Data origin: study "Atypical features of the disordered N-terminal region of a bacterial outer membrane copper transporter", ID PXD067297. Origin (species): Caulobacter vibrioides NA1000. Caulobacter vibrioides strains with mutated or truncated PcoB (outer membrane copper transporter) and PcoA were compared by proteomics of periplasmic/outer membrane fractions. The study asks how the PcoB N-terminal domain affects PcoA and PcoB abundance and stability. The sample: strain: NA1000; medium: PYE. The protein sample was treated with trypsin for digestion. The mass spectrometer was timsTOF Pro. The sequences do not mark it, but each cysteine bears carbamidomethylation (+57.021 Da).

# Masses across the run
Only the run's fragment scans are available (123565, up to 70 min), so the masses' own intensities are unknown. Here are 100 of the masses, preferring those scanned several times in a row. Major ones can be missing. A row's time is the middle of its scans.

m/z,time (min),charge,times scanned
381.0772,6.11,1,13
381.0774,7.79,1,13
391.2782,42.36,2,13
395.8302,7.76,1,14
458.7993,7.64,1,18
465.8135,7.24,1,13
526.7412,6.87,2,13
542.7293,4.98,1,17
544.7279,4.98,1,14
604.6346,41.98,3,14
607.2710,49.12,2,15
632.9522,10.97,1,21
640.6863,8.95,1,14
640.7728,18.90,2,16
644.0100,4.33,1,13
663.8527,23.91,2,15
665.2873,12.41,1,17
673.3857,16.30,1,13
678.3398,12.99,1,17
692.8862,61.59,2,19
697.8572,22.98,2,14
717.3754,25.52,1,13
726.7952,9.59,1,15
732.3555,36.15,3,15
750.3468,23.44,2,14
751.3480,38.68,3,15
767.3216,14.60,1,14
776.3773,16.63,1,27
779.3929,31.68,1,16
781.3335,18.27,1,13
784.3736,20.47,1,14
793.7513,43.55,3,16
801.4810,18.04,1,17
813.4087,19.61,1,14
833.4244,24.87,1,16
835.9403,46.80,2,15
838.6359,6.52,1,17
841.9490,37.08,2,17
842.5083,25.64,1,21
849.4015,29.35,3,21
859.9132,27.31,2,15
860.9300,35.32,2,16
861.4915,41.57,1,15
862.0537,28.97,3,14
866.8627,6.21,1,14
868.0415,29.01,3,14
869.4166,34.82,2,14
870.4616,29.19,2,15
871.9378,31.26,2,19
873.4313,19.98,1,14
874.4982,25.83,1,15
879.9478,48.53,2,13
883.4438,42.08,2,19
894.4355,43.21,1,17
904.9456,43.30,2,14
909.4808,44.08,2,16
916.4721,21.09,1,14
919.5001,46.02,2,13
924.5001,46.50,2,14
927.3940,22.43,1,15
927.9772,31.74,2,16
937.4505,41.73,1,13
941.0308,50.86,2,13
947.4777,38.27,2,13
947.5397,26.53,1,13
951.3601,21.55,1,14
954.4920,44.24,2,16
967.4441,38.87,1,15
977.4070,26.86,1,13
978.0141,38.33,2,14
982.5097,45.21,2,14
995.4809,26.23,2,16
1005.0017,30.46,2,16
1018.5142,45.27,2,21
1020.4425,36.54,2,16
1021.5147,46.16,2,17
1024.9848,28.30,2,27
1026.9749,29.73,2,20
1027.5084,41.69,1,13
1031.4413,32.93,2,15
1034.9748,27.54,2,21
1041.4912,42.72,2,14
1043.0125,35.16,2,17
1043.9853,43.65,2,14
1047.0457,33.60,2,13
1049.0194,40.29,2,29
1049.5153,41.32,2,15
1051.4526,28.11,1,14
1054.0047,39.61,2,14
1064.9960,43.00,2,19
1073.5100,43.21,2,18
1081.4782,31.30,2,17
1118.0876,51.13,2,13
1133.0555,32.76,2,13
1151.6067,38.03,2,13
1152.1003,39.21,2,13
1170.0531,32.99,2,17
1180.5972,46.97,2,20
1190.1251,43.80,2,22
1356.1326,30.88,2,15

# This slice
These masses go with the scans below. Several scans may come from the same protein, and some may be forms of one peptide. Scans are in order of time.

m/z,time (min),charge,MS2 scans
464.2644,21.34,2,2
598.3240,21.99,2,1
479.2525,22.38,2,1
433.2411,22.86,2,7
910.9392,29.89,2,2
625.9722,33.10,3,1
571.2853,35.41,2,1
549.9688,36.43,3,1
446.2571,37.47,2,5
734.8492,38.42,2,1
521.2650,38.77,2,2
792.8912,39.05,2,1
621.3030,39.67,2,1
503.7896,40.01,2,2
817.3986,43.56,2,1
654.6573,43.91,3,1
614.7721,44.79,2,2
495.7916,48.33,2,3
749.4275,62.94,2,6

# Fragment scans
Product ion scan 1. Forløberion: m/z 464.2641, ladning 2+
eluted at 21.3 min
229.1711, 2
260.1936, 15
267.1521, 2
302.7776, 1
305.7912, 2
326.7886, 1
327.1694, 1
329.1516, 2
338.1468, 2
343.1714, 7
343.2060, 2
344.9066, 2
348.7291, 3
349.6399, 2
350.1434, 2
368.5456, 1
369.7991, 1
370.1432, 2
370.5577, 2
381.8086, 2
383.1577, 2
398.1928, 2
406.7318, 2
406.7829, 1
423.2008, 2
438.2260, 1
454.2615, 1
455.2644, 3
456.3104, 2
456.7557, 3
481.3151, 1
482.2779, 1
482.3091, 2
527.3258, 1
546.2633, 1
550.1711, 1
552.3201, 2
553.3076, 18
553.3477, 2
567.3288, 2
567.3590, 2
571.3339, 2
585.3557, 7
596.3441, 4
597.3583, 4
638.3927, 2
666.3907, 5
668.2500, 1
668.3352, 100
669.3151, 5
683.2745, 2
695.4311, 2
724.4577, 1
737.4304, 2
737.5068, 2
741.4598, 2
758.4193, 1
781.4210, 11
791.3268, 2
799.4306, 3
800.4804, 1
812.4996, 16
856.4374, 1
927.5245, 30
Shortlist:
  DARPLDLK [confident, 99%]
Protein: DUF4139 domain-containing protein (CCNA_01090, A0A0H3C8L8)
Interpreted peaks: y2 at 260.1936 | y5 at 585.3557 | y6 at 741.4598 | y7 at 812.4996 | b3 at 343.1714 | b5 at 553.3076 | b6 at 668.3352 | b7 at 781.4210 | b4-NH3 at 423.2008 | precursor-H2O²⁺ at 455.2644 | precursor at 927.5245

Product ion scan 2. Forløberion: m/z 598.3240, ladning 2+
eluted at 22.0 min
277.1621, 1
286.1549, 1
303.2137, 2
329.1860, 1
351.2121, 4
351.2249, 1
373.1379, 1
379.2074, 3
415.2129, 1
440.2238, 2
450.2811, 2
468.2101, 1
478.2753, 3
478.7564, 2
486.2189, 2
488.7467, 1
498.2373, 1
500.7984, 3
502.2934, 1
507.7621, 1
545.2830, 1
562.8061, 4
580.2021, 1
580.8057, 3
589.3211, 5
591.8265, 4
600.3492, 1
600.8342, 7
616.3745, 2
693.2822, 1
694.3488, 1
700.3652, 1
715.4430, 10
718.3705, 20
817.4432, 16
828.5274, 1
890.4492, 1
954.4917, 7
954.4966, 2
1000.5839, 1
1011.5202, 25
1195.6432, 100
Shortlist:
  ALGHVQ[Deamidated]SVVER [confident, 99%]
Protein: Beta sliding clamp (dnaN, B8GXP6)
Interpreted peaks: y4 at 502.2934 | y6 at 718.3705 | y7 at 817.4432 | y8 at 954.4966 | y9 at 1011.5202 | y10²⁺ at 562.8061 | b4 at 379.2074 | b5 at 478.2753 | b7 at 694.3488 | y6-H2O at 700.3652 | a4 at 351.2121 | a5 at 450.2811 | precursor at 1195.6432

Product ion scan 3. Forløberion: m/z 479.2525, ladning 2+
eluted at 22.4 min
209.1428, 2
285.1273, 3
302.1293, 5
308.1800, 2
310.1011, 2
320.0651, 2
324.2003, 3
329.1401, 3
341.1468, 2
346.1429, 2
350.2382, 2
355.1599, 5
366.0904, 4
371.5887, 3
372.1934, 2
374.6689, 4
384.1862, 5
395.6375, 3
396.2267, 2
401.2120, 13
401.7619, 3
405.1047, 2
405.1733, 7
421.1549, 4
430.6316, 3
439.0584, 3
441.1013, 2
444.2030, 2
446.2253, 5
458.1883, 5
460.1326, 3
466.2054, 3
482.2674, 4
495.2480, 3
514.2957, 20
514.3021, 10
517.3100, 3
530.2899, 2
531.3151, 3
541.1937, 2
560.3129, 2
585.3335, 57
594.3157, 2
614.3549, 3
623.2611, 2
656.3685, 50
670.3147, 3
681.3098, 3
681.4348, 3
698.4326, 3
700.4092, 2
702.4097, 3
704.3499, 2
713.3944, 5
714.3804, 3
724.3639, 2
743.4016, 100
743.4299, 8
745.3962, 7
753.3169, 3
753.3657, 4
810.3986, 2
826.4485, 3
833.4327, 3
Shortlist:
  DVSAAIRPE [confident, 99%]
Protein: DUF4139 domain-containing protein (CCNA_01090, A0A0H3C8L8)
Interpreted peaks: y3 at 401.2120 | y4 at 514.2957 | y5 at 585.3335 | y6 at 656.3685 | y7 at 743.4016 | b3 at 302.1293 | b5 at 444.2030 | b7 at 713.3944 | y3-NH3 at 384.1862 | b4-H2O at 355.1599

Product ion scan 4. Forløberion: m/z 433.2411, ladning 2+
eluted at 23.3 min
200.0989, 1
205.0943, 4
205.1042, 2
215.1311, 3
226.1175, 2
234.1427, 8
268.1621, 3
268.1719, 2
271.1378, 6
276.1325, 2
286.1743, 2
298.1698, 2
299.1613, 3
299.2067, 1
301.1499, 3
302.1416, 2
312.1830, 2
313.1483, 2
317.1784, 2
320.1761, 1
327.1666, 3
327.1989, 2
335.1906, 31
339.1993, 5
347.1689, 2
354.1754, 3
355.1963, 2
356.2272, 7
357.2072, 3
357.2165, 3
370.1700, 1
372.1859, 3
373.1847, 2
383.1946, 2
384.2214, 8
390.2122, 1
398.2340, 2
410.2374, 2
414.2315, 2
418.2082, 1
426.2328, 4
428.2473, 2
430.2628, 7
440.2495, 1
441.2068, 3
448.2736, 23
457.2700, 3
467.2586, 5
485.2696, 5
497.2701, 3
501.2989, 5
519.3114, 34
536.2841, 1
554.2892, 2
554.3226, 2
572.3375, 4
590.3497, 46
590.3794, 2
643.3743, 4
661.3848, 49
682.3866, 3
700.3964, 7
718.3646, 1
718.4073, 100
Shortlist:
  FGAAALTSK [confident, 99%]
Protein: Beta sliding clamp (dnaN, B8GXP6)
Interpreted peaks: y2 at 234.1427 | y3 at 335.1906 | y4 at 448.2736 | y5 at 519.3114 | y6 at 590.3497 | y7 at 661.3848 | y8 at 718.4073 | b2 at 205.0943 | b3 at 276.1325 | b4 at 347.1689 | b5 at 418.2082 | y3-H2O at 317.1784 | y4-H2O at 430.2628 | y5-H2O at 501.2989 | y6-H2O at 572.3375 | y7-H2O at 643.3743 | y8-H2O at 700.3964 | a5 at 390.2122 | internal ALT-H2O at 268.1621 | internal GAAA at 271.1378 | internal ALT at 286.1743 | internal AAAL at 327.1989

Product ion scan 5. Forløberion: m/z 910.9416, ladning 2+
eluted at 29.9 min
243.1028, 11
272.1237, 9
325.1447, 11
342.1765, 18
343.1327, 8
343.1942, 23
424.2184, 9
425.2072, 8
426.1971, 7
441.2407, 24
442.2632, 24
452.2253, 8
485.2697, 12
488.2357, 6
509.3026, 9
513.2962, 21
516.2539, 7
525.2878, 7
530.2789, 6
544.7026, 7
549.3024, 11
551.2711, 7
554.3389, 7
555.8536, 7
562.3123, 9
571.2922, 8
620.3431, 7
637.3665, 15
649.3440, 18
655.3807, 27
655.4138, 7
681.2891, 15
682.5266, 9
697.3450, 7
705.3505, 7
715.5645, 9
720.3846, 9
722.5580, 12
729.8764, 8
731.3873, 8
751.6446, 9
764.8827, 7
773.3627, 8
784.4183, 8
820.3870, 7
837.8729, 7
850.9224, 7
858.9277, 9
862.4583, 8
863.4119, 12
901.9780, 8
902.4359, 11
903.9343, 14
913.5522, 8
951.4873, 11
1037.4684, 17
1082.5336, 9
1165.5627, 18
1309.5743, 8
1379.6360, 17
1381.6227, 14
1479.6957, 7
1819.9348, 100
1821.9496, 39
Shortlist:
  TQLVAGDVNQ[Deamidated]LNDGGYR [unlikely, 30%]
  TQLVAGDVN[Deamidated]QLNDGGYR [unlikely, 30%]
Protein: DUF4139 domain-containing protein (CCNA_01090, A0A0H3C8L8), if the peptide is right
Interpreted peaks (top candidate): y4 at 452.2253 | y6 at 681.2891 | y9 at 1037.4684 | y13 at 1379.6360 | b3 at 343.1942 | b4 at 442.2632 | b5 at 513.2962 | b8 at 784.4183 | precursor-NH3²⁺ at 902.4359

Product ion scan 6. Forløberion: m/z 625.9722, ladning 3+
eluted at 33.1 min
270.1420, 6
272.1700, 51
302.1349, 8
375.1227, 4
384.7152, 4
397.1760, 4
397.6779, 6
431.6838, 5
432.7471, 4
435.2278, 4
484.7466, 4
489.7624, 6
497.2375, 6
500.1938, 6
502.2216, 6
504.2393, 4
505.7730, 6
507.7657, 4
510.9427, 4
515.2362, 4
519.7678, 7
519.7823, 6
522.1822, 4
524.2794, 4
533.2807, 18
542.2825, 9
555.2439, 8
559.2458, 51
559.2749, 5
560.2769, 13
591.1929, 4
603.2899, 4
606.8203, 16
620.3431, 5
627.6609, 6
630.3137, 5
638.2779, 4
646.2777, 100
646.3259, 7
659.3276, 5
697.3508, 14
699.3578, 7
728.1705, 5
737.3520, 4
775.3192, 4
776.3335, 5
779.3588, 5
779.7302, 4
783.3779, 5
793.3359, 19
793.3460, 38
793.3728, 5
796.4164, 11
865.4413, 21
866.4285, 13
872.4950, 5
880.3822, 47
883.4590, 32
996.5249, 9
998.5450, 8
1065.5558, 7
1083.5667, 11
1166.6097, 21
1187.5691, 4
Shortlist:
  KLPDGADVSLSFSGDDPR [confident, 99%]
Protein: Beta sliding clamp (dnaN, B8GXP6)
Interpreted peaks: y2 at 272.1700 | y4 at 502.2216 | y5 at 559.2458 | y6 at 646.2777 | y7 at 793.3460 | y7²⁺ at 397.1760 | y8 at 880.3822 | y9²⁺ at 497.2375 | b7 at 697.3508 | b8 at 796.4164 | b9 at 883.4590 | b10 at 996.5249 | b11 at 1083.5667 | b11²⁺ at 542.2825 | b13²⁺ at 659.3276 | y7-NH3 at 776.3335 | y8-H2O²⁺ at 431.6838 | b9-H2O at 865.4413 | b9-NH3 at 866.4285 | b10-H2O²⁺ at 489.7624 | b11-H2O at 1065.5558 | b11-H2O²⁺ at 533.2807 | b12-H2O²⁺ at 606.8203 | internal DVS at 302.1349 | internal PDGADV at 555.2439

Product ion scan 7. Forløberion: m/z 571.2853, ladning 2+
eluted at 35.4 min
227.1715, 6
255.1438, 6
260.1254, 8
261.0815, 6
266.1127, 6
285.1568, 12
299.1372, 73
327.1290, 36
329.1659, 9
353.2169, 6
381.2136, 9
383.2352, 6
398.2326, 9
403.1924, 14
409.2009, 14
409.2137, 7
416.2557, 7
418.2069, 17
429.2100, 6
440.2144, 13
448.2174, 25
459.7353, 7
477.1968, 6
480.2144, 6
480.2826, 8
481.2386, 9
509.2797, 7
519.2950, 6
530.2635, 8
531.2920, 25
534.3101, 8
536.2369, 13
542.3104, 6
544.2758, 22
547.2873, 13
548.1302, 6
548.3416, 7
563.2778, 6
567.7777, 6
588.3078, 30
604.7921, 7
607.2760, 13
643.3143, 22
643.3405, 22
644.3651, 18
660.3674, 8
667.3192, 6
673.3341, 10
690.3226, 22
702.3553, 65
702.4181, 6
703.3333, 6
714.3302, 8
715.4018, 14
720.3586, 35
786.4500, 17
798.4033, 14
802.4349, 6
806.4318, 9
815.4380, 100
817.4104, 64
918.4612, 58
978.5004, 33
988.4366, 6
Shortlist:
  YYLNGLYVH [confident, 99%]
Protein: Beta sliding clamp (dnaN, B8GXP6)
Interpreted peaks: y2 at 255.1438 | y3 at 418.2069 | y4 at 531.2920 | y5 at 588.3078 | y6 at 702.3553 | y7 at 815.4380 | y8 at 978.5004 | b2 at 327.1290 | b3 at 440.2144 | y7-NH3 at 798.4033 | y8-NH3²⁺ at 481.2386 | a2 at 299.1372 | internal LNG at 285.1568 | internal YLNG at 448.2174

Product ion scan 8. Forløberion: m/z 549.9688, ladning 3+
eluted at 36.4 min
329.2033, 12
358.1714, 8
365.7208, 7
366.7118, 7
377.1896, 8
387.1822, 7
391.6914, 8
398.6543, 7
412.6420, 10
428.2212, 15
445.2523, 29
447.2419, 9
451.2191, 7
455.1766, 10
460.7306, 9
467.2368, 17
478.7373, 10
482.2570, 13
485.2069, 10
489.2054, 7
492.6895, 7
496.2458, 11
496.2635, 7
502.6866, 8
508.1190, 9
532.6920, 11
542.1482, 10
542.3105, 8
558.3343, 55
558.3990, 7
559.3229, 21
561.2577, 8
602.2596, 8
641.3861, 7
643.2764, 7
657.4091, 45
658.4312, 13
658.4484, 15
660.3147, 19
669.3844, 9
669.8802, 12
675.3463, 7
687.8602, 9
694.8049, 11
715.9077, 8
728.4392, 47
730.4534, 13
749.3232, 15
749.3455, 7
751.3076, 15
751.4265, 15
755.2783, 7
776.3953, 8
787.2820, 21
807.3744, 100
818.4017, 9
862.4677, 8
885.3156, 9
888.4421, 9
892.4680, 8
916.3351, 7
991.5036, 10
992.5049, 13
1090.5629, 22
Shortlist:
  FYRPQDIAVLNGVR [confident, 99%]
Protein: MerR-family transcriptional regulator (CCNA_01434, A0A0H3C832)
Interpreted peaks: y4 at 445.2523 | y5 at 558.3343 | y6 at 657.4091 | y6²⁺ at 329.2033 | y7 at 728.4392 | y12²⁺ at 669.3844 | b3 at 467.2368 | b6 at 807.3744 | b7²⁺ at 460.7306 | b8 at 991.5036 | b8²⁺ at 496.2458 | b9 at 1090.5629 | b12²⁺ at 687.8602 | y4-NH3 at 428.2212 | y12²⁺ iso1 at 669.8802

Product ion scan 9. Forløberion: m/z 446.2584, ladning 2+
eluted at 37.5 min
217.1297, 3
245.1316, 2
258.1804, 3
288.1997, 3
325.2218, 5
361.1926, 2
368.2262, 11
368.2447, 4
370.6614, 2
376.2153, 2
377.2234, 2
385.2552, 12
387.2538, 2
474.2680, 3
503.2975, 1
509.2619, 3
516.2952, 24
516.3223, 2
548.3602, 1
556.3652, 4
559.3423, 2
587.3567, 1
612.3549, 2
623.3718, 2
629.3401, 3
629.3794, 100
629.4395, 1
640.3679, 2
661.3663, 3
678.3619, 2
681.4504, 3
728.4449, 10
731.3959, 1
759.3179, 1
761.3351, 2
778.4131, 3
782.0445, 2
Shortlist:
  YVLMPLR [confident, 99%]
Protein: Beta sliding clamp (dnaN, B8GXP6)
Interpreted peaks: y2 at 288.1997 | y3 at 385.2552 | y4 at 516.2952 | y5 at 629.3794 | y6 at 728.4449 | y3-NH3 at 368.2262 | y5-NH3 at 612.3549 | internal LM at 245.1316

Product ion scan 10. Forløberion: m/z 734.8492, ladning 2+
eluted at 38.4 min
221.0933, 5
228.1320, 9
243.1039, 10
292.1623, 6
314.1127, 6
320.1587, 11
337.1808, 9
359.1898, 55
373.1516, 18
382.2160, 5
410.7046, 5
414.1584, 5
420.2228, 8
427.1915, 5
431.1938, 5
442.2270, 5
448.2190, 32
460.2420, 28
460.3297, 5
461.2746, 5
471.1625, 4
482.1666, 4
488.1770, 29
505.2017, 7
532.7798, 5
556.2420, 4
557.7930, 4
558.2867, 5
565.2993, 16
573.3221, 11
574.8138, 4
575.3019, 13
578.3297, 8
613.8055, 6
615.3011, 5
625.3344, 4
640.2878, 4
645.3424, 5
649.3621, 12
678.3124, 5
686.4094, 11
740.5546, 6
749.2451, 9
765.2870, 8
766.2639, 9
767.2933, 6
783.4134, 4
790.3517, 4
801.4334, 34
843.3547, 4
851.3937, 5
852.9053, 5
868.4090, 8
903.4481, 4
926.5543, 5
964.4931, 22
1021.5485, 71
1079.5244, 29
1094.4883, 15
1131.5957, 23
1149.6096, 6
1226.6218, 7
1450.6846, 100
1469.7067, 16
Shortlist:
  QNFDYDLLTPDK [confident, 99%]
Protein: DUF4139 domain-containing protein (CCNA_01090, A0A0H3C8L8)
Interpreted peaks: y3 at 359.1898 | y4 at 460.2420 | y5 at 573.3221 | y6 at 686.4094 | y7 at 801.4334 | y8 at 964.4931 | y9 at 1079.5244 | y10²⁺ at 613.8055 | b4 at 505.2017 | y4-H2O at 442.2270 | y7-H2O at 783.4134 | b3-NH3 at 373.1516 | b4-NH3 at 488.1770 | b6-H2O at 765.2870 | b6-NH3 at 766.2639

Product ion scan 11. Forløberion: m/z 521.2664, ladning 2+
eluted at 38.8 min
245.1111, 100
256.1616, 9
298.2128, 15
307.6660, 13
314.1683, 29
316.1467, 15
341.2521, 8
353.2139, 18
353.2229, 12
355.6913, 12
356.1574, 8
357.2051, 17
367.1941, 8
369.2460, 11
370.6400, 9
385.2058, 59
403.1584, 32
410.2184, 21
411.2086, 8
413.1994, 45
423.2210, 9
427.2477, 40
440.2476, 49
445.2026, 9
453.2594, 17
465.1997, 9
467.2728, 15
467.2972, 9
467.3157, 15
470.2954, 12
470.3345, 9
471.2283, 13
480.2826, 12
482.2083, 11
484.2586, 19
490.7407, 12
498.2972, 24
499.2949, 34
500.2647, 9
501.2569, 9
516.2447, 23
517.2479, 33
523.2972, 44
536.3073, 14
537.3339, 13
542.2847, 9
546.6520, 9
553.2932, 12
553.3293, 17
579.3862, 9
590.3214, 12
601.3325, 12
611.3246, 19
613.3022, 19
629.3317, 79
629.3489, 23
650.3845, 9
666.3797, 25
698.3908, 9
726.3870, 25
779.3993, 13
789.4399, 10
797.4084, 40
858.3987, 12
Shortlist:
  LALAEMPAPE [confident, 99%]
Protein: Beta sliding clamp (dnaN, B8GXP6)
Interpreted peaks: y2 at 245.1111 | y3 at 316.1467 | y4 at 413.1994 | b3 at 298.2128 | b4 at 369.2460 | b5 at 498.2972 | b6 at 629.3317 | b7 at 726.3870 | b8 at 797.4084 | b5-H2O at 480.2826 | b6-H2O at 611.3246 | b8-H2O at 779.3993 | a4 at 341.2521 | a5 at 470.2954 | a6 at 601.3325 | internal ALA at 256.1616 | internal LAE at 314.1683 | internal ALAE at 385.2058

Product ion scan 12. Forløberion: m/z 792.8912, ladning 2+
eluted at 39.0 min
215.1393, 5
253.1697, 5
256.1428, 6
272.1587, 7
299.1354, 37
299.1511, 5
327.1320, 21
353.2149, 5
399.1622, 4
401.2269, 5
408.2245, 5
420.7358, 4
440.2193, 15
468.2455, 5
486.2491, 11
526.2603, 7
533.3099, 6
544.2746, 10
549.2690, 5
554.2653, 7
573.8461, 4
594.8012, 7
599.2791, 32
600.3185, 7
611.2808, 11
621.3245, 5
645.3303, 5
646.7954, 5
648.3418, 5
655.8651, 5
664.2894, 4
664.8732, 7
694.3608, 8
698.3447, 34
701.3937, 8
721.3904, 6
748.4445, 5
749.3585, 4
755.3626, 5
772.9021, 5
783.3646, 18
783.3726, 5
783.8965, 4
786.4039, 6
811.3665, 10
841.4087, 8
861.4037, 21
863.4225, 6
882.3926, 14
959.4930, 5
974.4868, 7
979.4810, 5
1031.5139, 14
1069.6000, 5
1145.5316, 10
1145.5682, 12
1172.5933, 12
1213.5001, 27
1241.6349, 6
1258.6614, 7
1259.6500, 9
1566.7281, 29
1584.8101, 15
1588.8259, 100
Relative to scan 7, the neutral mass is about 443.21 Da heavier. The peaks in common include that scan's b2 and b3. Moved by the same mass: that scan's y2 to 698.3447 (y6 here), y3 to 861.4037 (y7 here), y4 to 974.4868 (y8 here), y5 to 1031.5139 (y9 here), y6 to 1145.5682 (y10 here).
Shortlist:
  YYLNGLYVHTVNE [confident, 99%]
Protein: Beta sliding clamp (dnaN, B8GXP6)
Interpreted peaks: y5 at 599.2791 | y6 at 698.3447 | y7 at 861.4037 | y8 at 974.4868 | y9 at 1031.5139 | y10 at 1145.5682 | y11 at 1258.6614 | b2 at 327.1320 | b3 at 440.2193 | b4 at 554.2653 | b5 at 611.2808 | y11-NH3 at 1241.6349 | a2 at 299.1354 | precursor-H2O²⁺ at 783.8965

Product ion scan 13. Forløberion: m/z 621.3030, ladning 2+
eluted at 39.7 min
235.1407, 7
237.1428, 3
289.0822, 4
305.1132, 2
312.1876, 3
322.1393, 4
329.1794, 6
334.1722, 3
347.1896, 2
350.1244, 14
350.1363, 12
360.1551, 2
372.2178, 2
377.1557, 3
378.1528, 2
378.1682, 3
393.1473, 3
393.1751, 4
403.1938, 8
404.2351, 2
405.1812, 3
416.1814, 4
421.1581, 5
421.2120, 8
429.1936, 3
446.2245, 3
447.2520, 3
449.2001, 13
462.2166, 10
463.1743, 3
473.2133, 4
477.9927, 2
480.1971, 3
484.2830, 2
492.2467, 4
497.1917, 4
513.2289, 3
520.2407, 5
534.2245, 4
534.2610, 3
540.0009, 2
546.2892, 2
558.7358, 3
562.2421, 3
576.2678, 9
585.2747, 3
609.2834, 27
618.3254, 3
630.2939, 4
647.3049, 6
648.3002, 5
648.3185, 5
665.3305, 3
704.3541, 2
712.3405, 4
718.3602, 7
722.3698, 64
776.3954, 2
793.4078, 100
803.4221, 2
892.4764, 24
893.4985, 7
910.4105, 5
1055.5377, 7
Shortlist:
  ADYVALFDEAK [confident, 99%]
Protein: DUF4139 domain-containing protein (CCNA_01090, A0A0H3C8L8)
Interpreted peaks: y3 at 347.1896 | y4 at 462.2166 | y5 at 609.2834 | y6 at 722.3698 | y7 at 793.4078 | y8 at 892.4764 | y9 at 1055.5377 | b3 at 350.1363 | b4 at 449.2001 | b5 at 520.2407 | y3-H2O at 329.1794 | y6-H2O at 704.3541 | y7-NH3 at 776.3954 | a3 at 322.1393 | a5 at 492.2467 | internal YVA at 334.1722

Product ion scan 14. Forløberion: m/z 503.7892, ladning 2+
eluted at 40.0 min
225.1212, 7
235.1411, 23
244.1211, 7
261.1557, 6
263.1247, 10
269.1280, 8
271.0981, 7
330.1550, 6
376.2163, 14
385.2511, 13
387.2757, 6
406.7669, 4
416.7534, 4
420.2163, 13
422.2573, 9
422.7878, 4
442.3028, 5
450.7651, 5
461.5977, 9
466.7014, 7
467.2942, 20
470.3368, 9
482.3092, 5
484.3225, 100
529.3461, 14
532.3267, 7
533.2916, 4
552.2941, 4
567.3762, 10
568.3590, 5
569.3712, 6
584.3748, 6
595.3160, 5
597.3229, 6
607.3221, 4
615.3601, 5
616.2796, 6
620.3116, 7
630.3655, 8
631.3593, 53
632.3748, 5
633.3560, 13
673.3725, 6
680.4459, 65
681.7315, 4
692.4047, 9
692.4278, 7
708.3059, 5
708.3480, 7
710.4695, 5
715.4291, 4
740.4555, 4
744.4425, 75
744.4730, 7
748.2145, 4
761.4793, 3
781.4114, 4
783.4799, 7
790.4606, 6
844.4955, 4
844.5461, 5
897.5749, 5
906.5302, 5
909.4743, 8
Shortlist:
  YVLM[Oxidation]PLRV [confident, 99%]
Protein: Beta sliding clamp (dnaN, B8GXP6)
Interpreted peaks: y3 at 387.2757 | y4 at 484.3225 | y5 at 631.3593 | y6 at 744.4425 | y7²⁺ at 422.2573 | b3 at 376.2163 | b5 at 620.3116 | y4-NH3 at 467.2942 | y6-CH4SO at 680.4459 | a2 at 235.1411

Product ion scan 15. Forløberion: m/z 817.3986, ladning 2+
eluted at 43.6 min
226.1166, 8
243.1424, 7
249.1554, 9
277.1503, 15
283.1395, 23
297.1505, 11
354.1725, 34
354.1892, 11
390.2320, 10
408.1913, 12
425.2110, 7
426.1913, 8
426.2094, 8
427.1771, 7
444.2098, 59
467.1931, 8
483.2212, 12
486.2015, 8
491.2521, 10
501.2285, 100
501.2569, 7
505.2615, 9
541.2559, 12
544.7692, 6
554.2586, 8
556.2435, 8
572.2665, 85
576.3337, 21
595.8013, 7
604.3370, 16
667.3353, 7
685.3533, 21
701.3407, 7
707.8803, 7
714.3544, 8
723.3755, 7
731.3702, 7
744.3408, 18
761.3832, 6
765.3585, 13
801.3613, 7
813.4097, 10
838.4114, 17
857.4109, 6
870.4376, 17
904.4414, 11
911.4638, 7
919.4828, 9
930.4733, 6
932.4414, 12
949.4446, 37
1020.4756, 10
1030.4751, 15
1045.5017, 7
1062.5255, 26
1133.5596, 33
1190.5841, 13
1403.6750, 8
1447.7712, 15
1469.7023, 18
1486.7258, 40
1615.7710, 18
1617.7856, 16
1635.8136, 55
Shortlist:
  YLLDVCGQIAGPQAE [confident, 99%]
Protein: Beta sliding clamp (dnaN, B8GXP6)
Interpreted peaks: y4 at 444.2098 | y5 at 501.2285 | y6 at 572.2665 | y7 at 685.3533 | y8 at 813.4097 | y9 at 870.4376 | y10 at 1030.4751 | b2 at 277.1503 | b3 at 390.2320 | b4 at 505.2615 | b5 at 604.3370 | b8 at 949.4446 | b9 at 1062.5255 | b10 at 1133.5596 | b11 at 1190.5841 | b14 at 1486.7258 | y4-H2O at 426.1913 | y4-NH3 at 427.1771 | y5-H2O at 483.2212 | y6-H2O at 554.2586 | y7-H2O at 667.3353 | b9-NH3 at 1045.5017 | b14-NH3 at 1469.7023 | a2 at 249.1554 | a5 at 576.3337 | internal PQ at 226.1166 | internal GPQ at 283.1395

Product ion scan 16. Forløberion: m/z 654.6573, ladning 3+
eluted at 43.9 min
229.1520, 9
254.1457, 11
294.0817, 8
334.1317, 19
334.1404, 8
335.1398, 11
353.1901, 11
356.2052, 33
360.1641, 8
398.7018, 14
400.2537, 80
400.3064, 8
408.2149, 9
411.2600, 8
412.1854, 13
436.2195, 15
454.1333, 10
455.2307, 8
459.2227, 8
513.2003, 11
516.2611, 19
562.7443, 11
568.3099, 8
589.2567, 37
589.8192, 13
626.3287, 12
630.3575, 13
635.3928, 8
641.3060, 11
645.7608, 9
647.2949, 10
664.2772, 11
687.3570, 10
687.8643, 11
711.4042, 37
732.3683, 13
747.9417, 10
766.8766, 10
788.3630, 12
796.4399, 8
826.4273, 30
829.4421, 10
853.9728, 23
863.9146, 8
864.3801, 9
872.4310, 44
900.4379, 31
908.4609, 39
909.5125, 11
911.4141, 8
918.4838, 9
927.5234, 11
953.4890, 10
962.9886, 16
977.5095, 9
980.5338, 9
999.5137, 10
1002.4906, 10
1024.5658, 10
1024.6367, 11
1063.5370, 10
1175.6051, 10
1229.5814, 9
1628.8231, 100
Shortlist:
  FADPASPTLVVDPVDPGVK with a potassium ion in place of a proton (+37.956 Da) (unlocalised) [probable, 90%]
Protein: Beta sliding clamp (dnaN, B8GXP6)
Interpreted peaks: y4 at 400.2537 | y7 at 711.4042 | y7²⁺ at 356.2052 | y8 at 864.3801 | y11 at 1175.6051 | y13²⁺ at 687.3570 | y16 at 1628.8231 | y17²⁺ at 872.4310 | b3 at 334.1404 | b6 at 589.2567 | b9 at 900.4379 | b10 at 999.5137 | y2-NH3 at 229.1520 | y17-NH3²⁺ at 863.9146 | internal PTLV at 411.2600 | y13²⁺ iso1 at 687.8643

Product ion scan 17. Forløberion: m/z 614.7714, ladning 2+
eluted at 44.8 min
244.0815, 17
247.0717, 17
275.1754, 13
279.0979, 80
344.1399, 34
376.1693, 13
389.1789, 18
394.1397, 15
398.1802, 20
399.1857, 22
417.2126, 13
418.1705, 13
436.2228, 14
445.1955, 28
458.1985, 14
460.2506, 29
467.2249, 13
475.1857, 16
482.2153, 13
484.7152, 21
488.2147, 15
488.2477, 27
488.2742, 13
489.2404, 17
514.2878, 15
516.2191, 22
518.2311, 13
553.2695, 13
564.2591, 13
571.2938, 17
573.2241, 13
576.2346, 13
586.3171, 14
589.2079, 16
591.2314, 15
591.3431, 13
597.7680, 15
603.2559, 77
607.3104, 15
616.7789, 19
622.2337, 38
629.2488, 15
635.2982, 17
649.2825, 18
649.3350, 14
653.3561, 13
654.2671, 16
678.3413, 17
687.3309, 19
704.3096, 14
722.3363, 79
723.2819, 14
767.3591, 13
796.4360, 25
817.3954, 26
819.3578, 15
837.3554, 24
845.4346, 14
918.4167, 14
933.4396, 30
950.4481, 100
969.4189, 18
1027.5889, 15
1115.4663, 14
Shortlist:
  LSFSATDLDME [confident, 98%]
Protein: Beta sliding clamp (dnaN, B8GXP6)
Interpreted peaks: y2 at 279.0979 | y5 at 622.2337 | y6 at 723.2819 | y10 at 1115.4663 | b6 at 607.3104 | b7 at 722.3363 | b9 at 950.4481 | b4-H2O at 417.2126 | b5-H2O at 488.2477 | b8-H2O at 817.3954 | internal TDLD at 445.1955 | internal DLDM at 475.1857

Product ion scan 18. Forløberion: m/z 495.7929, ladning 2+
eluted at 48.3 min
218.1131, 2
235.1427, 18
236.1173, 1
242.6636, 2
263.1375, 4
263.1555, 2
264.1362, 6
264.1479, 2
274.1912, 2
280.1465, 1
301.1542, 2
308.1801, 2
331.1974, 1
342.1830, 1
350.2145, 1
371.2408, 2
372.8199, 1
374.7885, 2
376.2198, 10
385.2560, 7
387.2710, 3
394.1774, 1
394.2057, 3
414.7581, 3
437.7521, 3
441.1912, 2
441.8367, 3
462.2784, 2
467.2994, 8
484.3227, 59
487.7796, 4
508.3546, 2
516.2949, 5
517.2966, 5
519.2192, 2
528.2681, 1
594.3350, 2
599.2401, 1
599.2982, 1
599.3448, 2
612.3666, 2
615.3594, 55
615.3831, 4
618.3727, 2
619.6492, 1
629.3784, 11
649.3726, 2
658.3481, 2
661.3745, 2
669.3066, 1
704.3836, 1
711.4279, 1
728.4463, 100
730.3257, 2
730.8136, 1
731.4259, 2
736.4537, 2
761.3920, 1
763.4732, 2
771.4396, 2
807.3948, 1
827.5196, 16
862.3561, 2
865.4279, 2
Relative to scan 14, the neutral mass is about 15.99 Da lighter. Shared peaks include that scan's b3, y3 and y4. Shifted by that mass: that scan's y5 to 615.3594, y6 to 728.4463.
Shortlist:
  YVLMPLRV [confident, 99%]
Protein: Beta sliding clamp (dnaN, B8GXP6)
Interpreted peaks: y2 at 274.1912 | y3 at 387.2710 | y4 at 484.3227 | y4²⁺ at 242.6636 | y5 at 615.3594 | y5²⁺ at 308.1801 | y6 at 728.4463 | y7 at 827.5196 | b2 at 263.1375 | b3 at 376.2198 | y4-NH3 at 467.2994 | y6-NH3 at 711.4279 | a2 at 235.1427 | internal LMP at 342.1830

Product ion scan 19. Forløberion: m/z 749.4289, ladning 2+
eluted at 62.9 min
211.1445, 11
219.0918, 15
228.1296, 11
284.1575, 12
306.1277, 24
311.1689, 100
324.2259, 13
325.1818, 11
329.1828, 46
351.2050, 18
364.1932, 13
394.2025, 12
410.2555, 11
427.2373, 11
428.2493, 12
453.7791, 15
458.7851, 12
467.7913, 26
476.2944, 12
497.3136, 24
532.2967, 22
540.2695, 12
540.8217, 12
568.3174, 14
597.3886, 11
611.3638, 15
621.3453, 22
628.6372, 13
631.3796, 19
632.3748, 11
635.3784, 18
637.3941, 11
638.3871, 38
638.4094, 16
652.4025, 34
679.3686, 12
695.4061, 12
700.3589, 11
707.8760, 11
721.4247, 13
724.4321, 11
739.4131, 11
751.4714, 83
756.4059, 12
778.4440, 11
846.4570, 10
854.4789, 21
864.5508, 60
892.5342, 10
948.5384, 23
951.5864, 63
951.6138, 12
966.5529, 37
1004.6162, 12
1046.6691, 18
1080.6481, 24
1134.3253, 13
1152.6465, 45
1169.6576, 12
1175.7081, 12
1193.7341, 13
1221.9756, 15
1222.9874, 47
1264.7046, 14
Shortlist:
  NTIPILSNILLSAE [possible, 60%]
Protein: Beta sliding clamp (dnaN, B8GXP6), if the peptide is right
Interpreted peaks: y3 at 306.1277 | y5 at 532.2967 | y8 at 846.4570 | y11 at 1169.6576 | b3 at 329.1828 | b6 at 652.4025 | b9 at 966.5529 | y11-NH3 at 1152.6465 | b3-H2O at 311.1689 | b6-NH3 at 635.3784 | b7-H2O at 721.4247 | b9-H2O at 948.5384 | b11-NH3 at 1175.7081 | internal IPI at 324.2259 | internal ILSN at 428.2493 | internal PILSNI at 638.3871

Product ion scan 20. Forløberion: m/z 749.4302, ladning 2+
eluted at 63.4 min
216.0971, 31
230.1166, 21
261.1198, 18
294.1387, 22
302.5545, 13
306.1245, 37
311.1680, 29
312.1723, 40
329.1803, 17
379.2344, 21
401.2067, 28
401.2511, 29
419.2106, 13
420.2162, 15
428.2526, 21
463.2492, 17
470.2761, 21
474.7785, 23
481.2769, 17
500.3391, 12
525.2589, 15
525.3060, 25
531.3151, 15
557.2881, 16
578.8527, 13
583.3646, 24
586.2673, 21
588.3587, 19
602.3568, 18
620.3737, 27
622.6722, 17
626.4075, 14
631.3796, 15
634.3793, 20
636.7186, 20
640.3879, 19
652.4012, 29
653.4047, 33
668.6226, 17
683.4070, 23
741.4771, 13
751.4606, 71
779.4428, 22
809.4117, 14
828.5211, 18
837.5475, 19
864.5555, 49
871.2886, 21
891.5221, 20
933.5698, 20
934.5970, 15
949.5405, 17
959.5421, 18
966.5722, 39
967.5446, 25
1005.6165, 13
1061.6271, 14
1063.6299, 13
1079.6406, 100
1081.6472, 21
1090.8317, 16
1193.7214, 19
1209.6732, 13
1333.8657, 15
Shortlist:
  NTIPILSNILLSAE [confident, 99%]
Protein: Beta sliding clamp (dnaN, B8GXP6)
Interpreted peaks: y3 at 306.1245 | y4 at 419.2106 | y9 at 959.5421 | b2 at 216.0971 | b3 at 329.1803 | b6 at 652.4012 | b9 at 966.5722 | b10 at 1079.6406 | y4-H2O at 401.2067 | b3-H2O at 311.1680 | b9-NH3 at 949.5405 | b10-H2O at 1061.6271

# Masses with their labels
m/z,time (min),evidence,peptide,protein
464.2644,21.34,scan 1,DARPLDLK,DUF4139 domain-containing protein (A0A0H3C8L8)
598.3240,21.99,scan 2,ALGHVQ[Deamidated]SVVER,dnaN
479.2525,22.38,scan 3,DVSAAIRPE,DUF4139 domain-containing protein (A0A0H3C8L8)
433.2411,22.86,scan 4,FGAAALTSK,dnaN
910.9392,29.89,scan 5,TQLVAGDVNQ[Deamidated]LNDGGYR (only a guess),"DUF4139 domain-containing protein (A0A0H3C8L8), if the peptide is right"
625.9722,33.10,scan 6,KLPDGADVSLSFSGDDPR,dnaN
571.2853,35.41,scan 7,YYLNGLYVH,dnaN
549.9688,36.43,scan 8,FYRPQDIAVLNGVR,MerR-family transcriptional regulator (A0A0H3C832)
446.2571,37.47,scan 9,YVLMPLR,dnaN
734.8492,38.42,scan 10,QNFDYDLLTPDK,DUF4139 domain-containing protein (A0A0H3C8L8)
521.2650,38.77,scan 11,LALAEMPAPE,dnaN
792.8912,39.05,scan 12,YYLNGLYVHTVNE,dnaN
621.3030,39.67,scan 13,ADYVALFDEAK,DUF4139 domain-containing protein (A0A0H3C8L8)
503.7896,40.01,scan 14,YVLM[Oxidation]PLRV,dnaN
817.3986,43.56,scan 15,YLLDVCGQIAGPQAE,dnaN
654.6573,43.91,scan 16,"FADPASPTLVVDPVDPGVK, carrying a potassium ion in place of a proton (+37.956 Da) at an undetermined site",dnaN
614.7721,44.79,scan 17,LSFSATDLDME,dnaN
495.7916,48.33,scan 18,YVLMPLRV,dnaN
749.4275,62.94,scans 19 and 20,NTIPILSNILLSAE,dnaN

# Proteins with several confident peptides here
- Scans 1, 3, 10 and 13: 4 peptides of DUF4139 domain-containing protein (CCNA_01090, A0A0H3C8L8). These scans cover residues 40-47, 57-65, 79-90 and 188-198 of its 456 residues. Scan 5 may belong here too.
- Scans 2, 4, 6, 7, 9, 11, 12, 14, 15, 16, 17, 18 and 20: 12 peptides of Beta sliding clamp (dnaN, B8GXP6). These scans cover residues 13-23, 25-38, 42-52, 80-97, 154-166, 182-191, 233-241, 329-343 and 346-372 of its 372 residues. Scan 19 may belong here too.